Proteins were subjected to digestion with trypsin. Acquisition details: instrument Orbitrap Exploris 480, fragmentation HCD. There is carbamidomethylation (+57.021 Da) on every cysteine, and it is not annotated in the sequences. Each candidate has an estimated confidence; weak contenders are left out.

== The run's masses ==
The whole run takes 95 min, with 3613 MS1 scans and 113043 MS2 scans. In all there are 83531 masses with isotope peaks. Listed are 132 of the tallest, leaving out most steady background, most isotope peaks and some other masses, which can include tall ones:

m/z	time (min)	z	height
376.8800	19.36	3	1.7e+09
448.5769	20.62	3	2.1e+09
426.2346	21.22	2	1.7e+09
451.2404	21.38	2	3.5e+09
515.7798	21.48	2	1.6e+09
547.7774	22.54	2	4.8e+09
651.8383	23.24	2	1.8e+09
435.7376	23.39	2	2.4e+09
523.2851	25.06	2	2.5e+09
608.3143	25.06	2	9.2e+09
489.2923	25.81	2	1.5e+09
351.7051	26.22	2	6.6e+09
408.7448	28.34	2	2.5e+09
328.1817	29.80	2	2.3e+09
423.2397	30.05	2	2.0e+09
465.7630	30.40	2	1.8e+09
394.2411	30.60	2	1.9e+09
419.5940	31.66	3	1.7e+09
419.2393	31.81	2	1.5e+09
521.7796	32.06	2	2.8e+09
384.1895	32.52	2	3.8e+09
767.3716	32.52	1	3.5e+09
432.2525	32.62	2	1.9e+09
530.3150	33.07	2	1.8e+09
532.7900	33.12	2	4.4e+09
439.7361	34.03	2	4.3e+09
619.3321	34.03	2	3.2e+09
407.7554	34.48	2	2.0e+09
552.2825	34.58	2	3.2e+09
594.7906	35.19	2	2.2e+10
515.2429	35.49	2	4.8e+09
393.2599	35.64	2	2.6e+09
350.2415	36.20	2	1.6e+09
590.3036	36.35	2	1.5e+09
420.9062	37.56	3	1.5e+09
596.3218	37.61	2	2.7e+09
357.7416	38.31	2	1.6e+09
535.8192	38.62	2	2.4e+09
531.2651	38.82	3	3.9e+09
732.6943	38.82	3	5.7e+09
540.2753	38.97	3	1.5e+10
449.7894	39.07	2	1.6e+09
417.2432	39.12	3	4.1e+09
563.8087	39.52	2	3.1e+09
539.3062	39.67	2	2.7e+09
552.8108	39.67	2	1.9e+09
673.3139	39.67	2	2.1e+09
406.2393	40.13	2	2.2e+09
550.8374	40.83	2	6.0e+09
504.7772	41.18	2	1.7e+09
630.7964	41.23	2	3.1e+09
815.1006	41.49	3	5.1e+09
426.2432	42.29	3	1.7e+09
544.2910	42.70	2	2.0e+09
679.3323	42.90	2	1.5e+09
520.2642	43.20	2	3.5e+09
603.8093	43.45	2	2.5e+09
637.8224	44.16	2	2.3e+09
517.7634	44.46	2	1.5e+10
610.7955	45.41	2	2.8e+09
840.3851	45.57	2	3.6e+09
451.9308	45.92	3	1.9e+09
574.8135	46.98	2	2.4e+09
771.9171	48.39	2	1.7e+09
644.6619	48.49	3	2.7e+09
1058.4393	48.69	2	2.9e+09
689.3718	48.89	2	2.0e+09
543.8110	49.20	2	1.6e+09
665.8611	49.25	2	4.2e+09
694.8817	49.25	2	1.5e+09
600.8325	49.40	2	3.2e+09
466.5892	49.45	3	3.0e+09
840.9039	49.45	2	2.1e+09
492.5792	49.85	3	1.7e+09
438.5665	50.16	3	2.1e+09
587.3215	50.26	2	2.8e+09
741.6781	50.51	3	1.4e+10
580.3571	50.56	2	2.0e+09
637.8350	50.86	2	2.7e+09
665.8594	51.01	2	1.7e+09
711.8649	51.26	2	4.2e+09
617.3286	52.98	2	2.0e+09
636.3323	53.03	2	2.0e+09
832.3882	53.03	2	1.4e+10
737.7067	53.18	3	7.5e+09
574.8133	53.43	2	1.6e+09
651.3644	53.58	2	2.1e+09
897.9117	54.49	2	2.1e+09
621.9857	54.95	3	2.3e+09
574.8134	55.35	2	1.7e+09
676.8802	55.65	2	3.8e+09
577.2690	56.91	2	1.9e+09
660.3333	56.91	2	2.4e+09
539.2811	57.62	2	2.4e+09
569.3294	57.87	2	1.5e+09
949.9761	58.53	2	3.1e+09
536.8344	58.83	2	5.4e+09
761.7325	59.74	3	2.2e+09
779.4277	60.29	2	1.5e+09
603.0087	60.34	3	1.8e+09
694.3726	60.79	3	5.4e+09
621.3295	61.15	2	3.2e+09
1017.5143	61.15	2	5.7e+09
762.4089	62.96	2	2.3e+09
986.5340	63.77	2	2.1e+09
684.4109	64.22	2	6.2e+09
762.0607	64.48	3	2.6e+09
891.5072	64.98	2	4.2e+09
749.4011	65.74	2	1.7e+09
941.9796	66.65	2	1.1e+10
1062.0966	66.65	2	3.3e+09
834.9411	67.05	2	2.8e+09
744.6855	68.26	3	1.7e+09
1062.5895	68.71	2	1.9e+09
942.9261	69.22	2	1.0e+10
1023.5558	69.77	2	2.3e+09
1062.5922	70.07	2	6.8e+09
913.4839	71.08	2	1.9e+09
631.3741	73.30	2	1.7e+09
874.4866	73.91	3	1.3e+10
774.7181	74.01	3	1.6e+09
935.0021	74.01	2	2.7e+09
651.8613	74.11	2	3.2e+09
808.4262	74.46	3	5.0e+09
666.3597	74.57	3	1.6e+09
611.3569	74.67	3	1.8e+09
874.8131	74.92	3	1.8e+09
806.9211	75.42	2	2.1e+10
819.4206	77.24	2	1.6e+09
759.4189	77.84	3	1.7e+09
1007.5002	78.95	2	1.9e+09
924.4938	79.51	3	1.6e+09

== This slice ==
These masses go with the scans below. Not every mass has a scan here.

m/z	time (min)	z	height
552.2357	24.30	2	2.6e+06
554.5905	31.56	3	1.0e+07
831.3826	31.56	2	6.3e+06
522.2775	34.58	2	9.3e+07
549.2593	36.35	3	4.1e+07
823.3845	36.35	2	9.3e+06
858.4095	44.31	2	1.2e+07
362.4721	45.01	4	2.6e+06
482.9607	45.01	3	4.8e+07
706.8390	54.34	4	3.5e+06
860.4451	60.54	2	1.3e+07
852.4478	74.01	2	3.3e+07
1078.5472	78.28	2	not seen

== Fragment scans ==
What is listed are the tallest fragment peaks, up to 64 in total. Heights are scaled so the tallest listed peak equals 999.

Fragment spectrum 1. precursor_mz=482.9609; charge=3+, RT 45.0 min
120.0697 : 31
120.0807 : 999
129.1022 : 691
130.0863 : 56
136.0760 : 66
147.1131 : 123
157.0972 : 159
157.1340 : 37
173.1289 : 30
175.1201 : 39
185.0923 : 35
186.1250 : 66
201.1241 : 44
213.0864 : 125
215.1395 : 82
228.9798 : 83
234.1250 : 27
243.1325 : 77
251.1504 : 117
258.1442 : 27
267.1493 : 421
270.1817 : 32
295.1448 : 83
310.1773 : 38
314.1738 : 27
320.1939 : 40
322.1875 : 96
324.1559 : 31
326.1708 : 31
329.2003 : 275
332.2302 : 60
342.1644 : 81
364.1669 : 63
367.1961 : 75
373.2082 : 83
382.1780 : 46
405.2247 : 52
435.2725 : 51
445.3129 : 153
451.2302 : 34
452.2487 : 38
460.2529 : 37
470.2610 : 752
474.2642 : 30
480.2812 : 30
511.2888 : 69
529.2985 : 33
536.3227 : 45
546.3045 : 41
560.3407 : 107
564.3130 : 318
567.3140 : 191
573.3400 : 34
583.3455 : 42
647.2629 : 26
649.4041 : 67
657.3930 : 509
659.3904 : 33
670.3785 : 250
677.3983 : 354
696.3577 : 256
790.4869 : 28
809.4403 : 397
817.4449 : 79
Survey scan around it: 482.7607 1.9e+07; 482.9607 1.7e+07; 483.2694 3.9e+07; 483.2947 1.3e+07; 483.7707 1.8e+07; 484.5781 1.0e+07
Sequence: LHALELLPDIGKK
Confidence: confident, 99%
Fragment assignments:
y1-H2O	129.10
y1-NH3	130.09
y1	147.11
b2	251.15
internal ALE	314.17
y6-H2O^2	320.19
b3	322.19
internal LPD	326.17
y6^2	329.20
y3	332.23
b4	435.27
y4	445.31
internal HALE	451.23
internal PDIGK	511.29
a5	536.32
b5-H2O	546.30
y5	560.34
b5	564.31
a6	649.40
y6	657.39
b6-H2O	659.39
b6	677.40
b7	790.49
Likely interfering peptide: FFSLPPEK, charge 2, m/z 482.76; its peaks: b2 295.14, y3 373.21, b3 382.18, y4 470.26, y5 583.35, y6 670.38, y7 817.44

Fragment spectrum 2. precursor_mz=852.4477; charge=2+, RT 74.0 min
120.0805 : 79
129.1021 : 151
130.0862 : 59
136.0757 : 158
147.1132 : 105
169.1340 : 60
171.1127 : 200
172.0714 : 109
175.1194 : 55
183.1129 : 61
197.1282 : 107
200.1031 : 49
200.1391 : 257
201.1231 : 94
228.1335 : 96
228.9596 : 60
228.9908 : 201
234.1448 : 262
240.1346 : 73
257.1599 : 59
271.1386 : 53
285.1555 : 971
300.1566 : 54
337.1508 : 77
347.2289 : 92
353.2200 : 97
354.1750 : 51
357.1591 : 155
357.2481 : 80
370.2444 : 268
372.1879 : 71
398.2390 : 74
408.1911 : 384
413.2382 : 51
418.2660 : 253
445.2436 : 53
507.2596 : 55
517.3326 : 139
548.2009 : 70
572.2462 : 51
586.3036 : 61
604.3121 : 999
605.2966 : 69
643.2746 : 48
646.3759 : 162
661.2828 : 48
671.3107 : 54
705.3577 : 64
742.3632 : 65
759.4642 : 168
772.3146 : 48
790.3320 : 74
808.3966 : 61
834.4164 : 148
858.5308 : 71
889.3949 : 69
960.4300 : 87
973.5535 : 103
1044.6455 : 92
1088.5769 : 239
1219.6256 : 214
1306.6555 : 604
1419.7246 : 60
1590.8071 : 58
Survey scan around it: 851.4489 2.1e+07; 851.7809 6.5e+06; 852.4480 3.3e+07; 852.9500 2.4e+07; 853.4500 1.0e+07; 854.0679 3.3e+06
Sequence: IGNISMDDVIEVAISK
Confidence: confident, 99%
Fragment assignments:
y1-H2O	129.10
y1-NH3	130.09
y1	147.11
b2	171.11
internal GN	172.07
internal IS-H2O	183.11
internal NI-CO	200.14
internal IS	201.12
internal NI	228.13
y2	234.14
a3	257.16
b3	285.16
internal EVA	300.16
y3	347.23
a4	370.24
internal GNIS	372.19
b4	398.24
internal IEVA	413.24
y4	418.27
y5	517.33
y6	646.38
y7	759.46
y8	858.53
y9	973.55
y10	1088.58
y11	1219.63
y12	1306.66
y13	1419.72
y15	1590.81

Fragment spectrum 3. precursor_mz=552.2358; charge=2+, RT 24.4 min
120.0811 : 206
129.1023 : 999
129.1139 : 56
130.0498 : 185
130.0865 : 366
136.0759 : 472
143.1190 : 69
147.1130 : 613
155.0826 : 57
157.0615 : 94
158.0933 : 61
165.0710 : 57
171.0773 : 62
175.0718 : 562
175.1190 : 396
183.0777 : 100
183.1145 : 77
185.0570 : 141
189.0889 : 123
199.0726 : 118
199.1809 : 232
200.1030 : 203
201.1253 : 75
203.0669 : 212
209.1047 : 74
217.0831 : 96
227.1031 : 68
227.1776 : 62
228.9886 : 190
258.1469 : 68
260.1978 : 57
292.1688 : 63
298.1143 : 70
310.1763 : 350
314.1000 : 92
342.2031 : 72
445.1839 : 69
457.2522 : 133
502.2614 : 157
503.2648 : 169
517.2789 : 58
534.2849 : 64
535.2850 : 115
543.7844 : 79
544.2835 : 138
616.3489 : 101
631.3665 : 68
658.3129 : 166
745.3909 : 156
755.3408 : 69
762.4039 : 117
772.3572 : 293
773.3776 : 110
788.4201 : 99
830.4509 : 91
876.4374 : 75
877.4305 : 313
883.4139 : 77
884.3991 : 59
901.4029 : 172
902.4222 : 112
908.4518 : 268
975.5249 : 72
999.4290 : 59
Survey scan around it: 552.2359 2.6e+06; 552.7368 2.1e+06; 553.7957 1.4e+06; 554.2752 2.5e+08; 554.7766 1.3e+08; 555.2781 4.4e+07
Sequence: DSENNSFYK
Confidence: confident, 99%
Fragment assignments:
imm. F	120.08
y1-H2O	129.10
y1-NH3	130.09
imm. Y	136.08
y1	147.11
a2	175.07
b2-H2O	185.06
b2	203.07
y2	310.18
b3-H2O	314.10
y3	457.25
y4	544.28
y5	658.31
y6-NH3	755.34
y6	772.36
y7	901.40

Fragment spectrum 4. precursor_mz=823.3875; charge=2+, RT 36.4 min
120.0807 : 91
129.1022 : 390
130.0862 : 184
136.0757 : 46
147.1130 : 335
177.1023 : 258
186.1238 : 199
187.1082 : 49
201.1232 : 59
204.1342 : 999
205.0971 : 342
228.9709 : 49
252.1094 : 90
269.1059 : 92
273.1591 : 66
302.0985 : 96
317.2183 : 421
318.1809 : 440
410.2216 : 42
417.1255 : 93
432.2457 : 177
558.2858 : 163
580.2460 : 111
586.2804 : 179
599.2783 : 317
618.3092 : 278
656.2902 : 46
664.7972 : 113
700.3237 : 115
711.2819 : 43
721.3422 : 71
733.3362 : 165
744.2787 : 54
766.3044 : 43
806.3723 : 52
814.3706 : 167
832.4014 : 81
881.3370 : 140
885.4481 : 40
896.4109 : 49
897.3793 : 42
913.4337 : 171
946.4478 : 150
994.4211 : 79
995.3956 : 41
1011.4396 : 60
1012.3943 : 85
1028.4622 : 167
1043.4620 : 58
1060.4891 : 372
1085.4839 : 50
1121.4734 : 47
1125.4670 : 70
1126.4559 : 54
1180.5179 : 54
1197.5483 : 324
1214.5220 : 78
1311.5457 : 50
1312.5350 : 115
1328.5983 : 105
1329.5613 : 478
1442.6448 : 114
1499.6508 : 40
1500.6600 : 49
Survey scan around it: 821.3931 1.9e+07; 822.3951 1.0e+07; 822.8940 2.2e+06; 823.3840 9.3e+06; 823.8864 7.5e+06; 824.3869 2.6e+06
Sequence: GFLMHNNVDGEDIGK
Confidence: confident, 99%
Fragment assignments:
imm. F	120.08
y1-H2O	129.10
y1-NH3	130.09
y1	147.11
a2	177.10
y2-H2O	186.12
y2-NH3	187.11
y2	204.13
b2	205.10
internal HN	252.11
internal MH	269.11
internal DGE	302.10
y3	317.22
b3	318.18
internal DGED	417.13
y4	432.25
a5	558.29
b5	586.28
y11^2	599.28
y6	618.31
y12-NH3^2	656.29
y12^2	664.80
b6	700.32
y13^2	721.34
y7	733.34
b7	814.37
y8	832.40
b8-NH3	896.41
b8	913.43
y9	946.45
b9-NH3	1011.44
b9	1028.46
y10-NH3	1043.46
y10	1060.49
b10	1085.48
y11-NH3	1180.52
y11	1197.55
b11	1214.52
b12-H2O	1311.55
b12-NH3	1312.54
y12	1328.60
b12	1329.56
b13	1442.64
b14	1499.65
b14 M+1	1500.66

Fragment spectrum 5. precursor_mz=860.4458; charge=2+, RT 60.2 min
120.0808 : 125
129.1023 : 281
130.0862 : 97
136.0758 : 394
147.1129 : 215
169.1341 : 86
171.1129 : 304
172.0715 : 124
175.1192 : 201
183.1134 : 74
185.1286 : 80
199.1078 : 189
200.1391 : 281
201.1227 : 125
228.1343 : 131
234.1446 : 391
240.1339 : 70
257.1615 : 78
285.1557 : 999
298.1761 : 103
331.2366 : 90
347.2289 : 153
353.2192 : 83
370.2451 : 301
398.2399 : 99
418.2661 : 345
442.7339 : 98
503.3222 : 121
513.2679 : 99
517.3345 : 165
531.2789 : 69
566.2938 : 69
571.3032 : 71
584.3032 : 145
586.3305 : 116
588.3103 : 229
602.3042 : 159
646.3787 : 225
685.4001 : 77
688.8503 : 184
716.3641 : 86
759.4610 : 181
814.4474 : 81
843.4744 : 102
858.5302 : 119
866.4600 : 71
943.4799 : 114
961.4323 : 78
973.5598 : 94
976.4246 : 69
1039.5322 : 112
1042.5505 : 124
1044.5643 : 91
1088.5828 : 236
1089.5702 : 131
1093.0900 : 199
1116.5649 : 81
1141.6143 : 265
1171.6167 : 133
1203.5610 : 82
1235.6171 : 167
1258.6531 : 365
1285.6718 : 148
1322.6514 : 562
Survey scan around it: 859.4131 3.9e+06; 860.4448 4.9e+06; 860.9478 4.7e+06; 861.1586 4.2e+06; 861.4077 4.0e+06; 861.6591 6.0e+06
Against scan 2, this peptide measures about 16.00 Da heavier. Recurring here: scan 2's y3, y4, y5, y6, y7, y8, y9 and y10. Shifted by that mass: that scan's y11 to 1235.62, y12 to 1322.65.
Sequence: IGNISM[Oxidation]DDVIEVAISK
Confidence: confident, 99%
Fragment assignments:
y1-H2O	129.10
y1-NH3	130.09
y1	147.11
b2	171.11
internal GN	172.07
internal IS-H2O	183.11
internal AI	185.13
internal NI-CO	200.14
internal IS	201.12
internal NI	228.13
y2	234.14
a3	257.16
b3	285.16
y3	347.23
a4	370.25
b4	398.24
y4	418.27
y5	517.33
y6	646.38
y7	759.46
y8	858.53
b9	961.43
y9	973.56
y10	1088.58
y11-CH4SO	1171.62
b11	1203.56
y11	1235.62
y12-CH4SO	1258.65
y12	1322.65

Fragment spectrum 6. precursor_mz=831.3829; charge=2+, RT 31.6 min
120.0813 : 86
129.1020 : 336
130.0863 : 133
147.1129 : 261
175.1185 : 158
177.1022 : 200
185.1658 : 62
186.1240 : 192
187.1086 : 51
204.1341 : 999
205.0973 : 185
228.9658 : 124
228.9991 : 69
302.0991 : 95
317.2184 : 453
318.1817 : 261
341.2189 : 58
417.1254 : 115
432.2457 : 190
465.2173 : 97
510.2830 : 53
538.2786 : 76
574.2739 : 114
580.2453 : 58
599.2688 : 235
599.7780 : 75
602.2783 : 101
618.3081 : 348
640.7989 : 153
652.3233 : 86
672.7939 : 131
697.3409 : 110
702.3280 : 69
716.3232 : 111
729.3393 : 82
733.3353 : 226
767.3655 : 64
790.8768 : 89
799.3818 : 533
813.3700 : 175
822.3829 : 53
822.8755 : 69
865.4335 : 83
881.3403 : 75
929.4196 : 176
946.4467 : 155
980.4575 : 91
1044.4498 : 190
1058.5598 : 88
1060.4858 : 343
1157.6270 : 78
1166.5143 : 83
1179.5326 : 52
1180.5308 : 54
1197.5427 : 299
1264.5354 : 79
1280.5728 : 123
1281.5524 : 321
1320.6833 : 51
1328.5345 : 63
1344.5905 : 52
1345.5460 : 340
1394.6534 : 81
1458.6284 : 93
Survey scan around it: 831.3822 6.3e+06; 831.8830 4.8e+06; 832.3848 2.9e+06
Relative to scan 4, this peptide measures about 15.99 Da heavier. Recurring here: scan 4's y3, y4, y6, y7, y9, y10, y11 and y11^2. Shifted by that mass: that scan's b5 to 602.28, b6 to 716.32, b8 to 929.42, b9 to 1044.45, b12 to 1345.55.
Sequence: GFLM[Oxidation]HNNVDGEDIGK
Confidence: confident, 99%
Fragment assignments:
imm. F	120.08
y1-H2O	129.10
y1-NH3	130.09
y1	147.11
a2	177.10
y2-H2O	186.12
y2-NH3	187.11
y2	204.13
b2	205.10
internal DGE	302.10
y3	317.22
b3	318.18
internal DGED	417.13
y4	432.25
b4	465.22
b5-CH4SO	538.28
y11^2	599.27
b5	602.28
y6	618.31
y12-CH4SO^2	640.80
b6-CH4SO	652.32
y12^2	672.79
y13-CH4SO^2	697.34
b6	716.32
y13^2	729.34
y7	733.34
precursor-CH4SO^2	799.38
precursor-H2O^2	822.38
precursor-NH3^2	822.88
b8-CH4SO	865.43
b8	929.42
y9	946.45
b9-CH4SO	980.46
b9	1044.45
y10	1060.49
b11-CH4SO	1166.51
y11-H2O	1179.53
y11-NH3	1180.53
y11	1197.54
b12-CH4SO	1281.55
b12-NH3	1328.53
y12	1344.59
b12	1345.55
b13	1458.63

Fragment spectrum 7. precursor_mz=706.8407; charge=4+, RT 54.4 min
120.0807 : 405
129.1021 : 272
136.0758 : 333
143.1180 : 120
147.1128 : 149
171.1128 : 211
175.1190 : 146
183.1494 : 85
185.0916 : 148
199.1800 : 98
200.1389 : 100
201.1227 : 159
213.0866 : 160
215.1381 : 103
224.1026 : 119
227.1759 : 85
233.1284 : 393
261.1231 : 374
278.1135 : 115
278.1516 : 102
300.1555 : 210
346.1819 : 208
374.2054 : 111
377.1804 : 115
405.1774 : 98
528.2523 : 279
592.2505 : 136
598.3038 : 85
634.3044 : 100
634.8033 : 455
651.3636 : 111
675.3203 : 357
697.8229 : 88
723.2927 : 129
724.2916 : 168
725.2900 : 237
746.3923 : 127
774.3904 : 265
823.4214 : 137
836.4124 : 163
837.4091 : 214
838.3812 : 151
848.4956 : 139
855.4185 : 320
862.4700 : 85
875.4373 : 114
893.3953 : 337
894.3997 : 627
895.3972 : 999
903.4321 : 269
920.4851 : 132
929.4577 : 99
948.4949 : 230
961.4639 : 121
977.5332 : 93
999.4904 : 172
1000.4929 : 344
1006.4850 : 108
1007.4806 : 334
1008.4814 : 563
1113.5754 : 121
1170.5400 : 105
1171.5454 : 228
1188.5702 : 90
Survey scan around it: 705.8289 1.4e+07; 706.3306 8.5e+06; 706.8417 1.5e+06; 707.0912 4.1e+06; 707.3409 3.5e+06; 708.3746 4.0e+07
Sequence: RNQEFVEPDPSLSHSENFLYM[Oxidation]IR
Confidence: probable, 90%
Fragment assignments:
imm. F	120.08
imm. Y	136.08
y1	175.12
internal QEF	405.18
b4	528.25
y4	598.30
b5	675.32
y11-H2O^2	697.82
a6	746.39
b6	774.39
y14-CH4SO^2	823.42
y14^2	855.42
a7	875.44
b7	903.43
y16-CH4SO^2	929.46
y16^2	961.46
b8	1000.49
y9-NH3	1171.55
y9	1188.57

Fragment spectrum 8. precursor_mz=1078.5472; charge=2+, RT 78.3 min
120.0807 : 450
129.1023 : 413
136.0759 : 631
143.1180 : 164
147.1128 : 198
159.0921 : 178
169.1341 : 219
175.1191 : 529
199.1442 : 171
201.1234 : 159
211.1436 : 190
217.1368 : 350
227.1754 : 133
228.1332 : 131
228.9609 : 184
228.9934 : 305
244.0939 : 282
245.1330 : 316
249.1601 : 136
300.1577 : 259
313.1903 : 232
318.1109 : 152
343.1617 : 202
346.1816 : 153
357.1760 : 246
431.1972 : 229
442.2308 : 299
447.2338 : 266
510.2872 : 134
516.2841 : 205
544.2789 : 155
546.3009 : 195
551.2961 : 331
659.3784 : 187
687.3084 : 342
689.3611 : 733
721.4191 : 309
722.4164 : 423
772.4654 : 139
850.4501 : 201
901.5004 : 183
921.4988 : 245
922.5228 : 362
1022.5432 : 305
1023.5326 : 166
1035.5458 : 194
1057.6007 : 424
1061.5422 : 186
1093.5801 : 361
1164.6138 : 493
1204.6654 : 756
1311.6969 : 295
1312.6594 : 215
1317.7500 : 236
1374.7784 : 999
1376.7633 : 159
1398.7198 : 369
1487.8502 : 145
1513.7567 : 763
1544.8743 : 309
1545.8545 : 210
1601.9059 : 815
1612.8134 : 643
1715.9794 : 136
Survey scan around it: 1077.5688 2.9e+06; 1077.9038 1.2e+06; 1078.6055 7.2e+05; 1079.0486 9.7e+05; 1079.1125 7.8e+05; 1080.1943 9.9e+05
Sequence: LMEGIVDSFAATAWLYVNR
Confidence: confident, 99%
Fragment assignments:
imm. F	120.08
imm. Y	136.08
imm. W	159.09
y1	175.12
a2	217.14
b2	245.13
internal EGI	300.16
internal MEG	318.11
a3	346.18
b4	431.20
a5	516.28
b5	544.28
y4	551.30
y6	850.45
y7	921.50
y8	1022.54
y9	1093.58
y10	1164.61
y11	1311.70
y12	1398.72
y13	1513.76
y14	1612.81

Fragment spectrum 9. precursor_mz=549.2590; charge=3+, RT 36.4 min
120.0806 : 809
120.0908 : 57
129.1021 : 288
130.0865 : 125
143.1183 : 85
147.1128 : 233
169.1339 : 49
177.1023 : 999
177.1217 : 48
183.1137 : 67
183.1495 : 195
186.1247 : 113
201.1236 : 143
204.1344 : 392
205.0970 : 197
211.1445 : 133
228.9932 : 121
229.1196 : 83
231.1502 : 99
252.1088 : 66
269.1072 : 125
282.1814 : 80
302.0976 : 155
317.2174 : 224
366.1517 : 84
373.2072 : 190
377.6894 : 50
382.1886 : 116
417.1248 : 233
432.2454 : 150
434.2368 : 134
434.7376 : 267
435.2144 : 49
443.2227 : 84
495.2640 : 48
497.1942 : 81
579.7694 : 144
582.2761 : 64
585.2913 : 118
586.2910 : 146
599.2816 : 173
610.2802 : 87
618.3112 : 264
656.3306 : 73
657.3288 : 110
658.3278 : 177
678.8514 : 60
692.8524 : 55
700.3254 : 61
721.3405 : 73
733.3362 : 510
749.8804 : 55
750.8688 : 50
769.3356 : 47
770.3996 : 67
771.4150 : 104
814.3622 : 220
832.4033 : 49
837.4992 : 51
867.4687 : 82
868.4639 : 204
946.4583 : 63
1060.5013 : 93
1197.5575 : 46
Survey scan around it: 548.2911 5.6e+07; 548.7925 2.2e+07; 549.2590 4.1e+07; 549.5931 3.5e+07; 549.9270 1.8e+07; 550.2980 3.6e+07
Same neutral mass as scan 4, in a different charge state and at about the same time. Recurring here: that scan's y6, y7, y8, y9, y10, y11, y11^2 and y13^2.
Sequence: GFLMHNNVDGEDIGK
Confidence: confident, 99%
Fragment assignments:
imm. F	120.08
y1-H2O	129.10
y1-NH3	130.09
y1	147.11
a2	177.10
y2-H2O	186.12
internal DI-CO	201.12
y2	204.13
b2	205.10
internal DI	229.12
internal HN	252.11
internal MH	269.11
internal DGE	302.10
y3	317.22
internal HNN	366.15
internal LMH	382.19
internal DGED	417.12
y4	432.25
internal MHNN	497.19
y11^2	599.28
y6	618.31
b6	700.33
y13^2	721.34
y7	733.34
b7	814.36
y8	832.40
y9	946.46
y10	1060.50
y11	1197.56

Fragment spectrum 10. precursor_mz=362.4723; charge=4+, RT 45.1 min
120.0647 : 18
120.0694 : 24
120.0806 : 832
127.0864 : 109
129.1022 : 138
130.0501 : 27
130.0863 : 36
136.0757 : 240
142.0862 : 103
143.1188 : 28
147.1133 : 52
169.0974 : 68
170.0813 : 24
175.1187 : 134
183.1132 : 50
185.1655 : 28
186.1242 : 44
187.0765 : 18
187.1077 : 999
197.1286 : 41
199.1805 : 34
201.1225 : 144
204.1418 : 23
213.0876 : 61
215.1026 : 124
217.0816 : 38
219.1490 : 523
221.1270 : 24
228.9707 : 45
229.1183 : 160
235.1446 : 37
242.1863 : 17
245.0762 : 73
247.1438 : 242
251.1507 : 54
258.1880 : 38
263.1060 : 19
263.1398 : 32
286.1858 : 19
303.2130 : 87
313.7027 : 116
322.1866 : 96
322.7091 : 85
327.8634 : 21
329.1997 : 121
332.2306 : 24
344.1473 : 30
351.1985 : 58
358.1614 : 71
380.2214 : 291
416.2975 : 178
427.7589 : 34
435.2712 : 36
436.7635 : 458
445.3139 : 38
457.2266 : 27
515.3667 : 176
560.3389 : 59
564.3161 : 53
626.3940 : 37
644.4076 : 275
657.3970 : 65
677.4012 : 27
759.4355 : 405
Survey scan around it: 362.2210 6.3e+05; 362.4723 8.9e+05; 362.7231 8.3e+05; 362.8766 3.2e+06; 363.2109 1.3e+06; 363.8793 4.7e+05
The same neutral mass as scan 1, in a different charge state and at about the same time. Recurring here: scan 1's b5, b6, y1, y3, y4, y5, y6 and y6^2.
Sequence: LHALELLPDIGKK
Confidence: probable, 90%
Fragment assignments:
y1-H2O	129.10
y1-NH3	130.09
y1	147.11
b2	251.15
b3	322.19
y6^2	329.20
y3	332.23
b4	435.27
y4	445.31
y5	560.34
b5	564.32
y6	657.40
b6	677.40
Likely interfering peptide: DVLDEVIKR, charge 3, m/z 362.88; its peaks: y1 175.12, b2 215.10, y2 303.21, y3 416.30, y4 515.37, y5 644.41, y6 759.44

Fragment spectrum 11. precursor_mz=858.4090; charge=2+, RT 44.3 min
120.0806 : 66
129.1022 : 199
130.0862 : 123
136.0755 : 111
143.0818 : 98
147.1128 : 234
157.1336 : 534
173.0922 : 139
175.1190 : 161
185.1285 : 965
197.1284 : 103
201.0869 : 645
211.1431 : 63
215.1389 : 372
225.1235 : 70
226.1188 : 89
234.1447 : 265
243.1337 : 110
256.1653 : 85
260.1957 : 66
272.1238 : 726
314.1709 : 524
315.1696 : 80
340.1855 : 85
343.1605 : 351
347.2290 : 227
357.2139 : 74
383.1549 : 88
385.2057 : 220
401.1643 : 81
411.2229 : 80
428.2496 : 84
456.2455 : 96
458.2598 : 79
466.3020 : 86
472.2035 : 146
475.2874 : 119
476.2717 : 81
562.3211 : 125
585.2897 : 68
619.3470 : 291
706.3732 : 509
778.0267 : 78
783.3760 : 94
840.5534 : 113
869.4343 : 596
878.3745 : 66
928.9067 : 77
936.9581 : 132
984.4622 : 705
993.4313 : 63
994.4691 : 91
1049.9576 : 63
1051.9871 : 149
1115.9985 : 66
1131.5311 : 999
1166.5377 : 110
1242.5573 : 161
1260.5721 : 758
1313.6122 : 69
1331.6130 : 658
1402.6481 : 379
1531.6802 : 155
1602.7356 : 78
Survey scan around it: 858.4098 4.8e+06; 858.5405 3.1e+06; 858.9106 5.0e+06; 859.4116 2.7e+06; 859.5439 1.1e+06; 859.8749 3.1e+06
Sequence: IAEAAEFDYSGSQSLK
Confidence: confident, 99%
Fragment assignments:
imm. F	120.08
y1-H2O	129.10
y1-NH3	130.09
imm. Y	136.08
internal AA	143.08
y1	147.11
a2	157.13
internal AE-CO	173.09
b2	185.13
internal AE	201.09
y2	260.20
internal AEA	272.12
b3	314.17
internal AEAA	343.16
y3	347.23
a4	357.21
b4	385.21
internal EAAE	401.16
a5	428.25
b5	456.25
y4-NH3	458.26
y4	475.29
y5	562.32
b6	585.29
y6	619.35
y7	706.37
y8	869.43
y9	984.46
y10	1131.53
y11-H2O	1242.56
y11	1260.57
y12-H2O	1313.61
y12	1331.61
y13	1402.65
y14	1531.68
y15	1602.74

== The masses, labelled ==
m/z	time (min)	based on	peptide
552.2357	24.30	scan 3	DSENNSFYK
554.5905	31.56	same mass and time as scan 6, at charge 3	GFLM[Oxidation]HNNVDGEDIGK
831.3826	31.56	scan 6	GFLM[Oxidation]HNNVDGEDIGK
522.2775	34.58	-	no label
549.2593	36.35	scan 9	GFLMHNNVDGEDIGK
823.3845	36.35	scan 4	GFLMHNNVDGEDIGK
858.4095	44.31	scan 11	IAEAAEFDYSGSQSLK
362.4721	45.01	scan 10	LHALELLPDIGKK
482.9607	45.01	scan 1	LHALELLPDIGKK
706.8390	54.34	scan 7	RNQEFVEPDPSLSHSENFLYM[Oxidation]IR
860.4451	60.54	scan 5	IGNISM[Oxidation]DDVIEVAISK
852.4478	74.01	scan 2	IGNISMDDVIEVAISK
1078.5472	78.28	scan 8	LMEGIVDSFAATAWLYVNR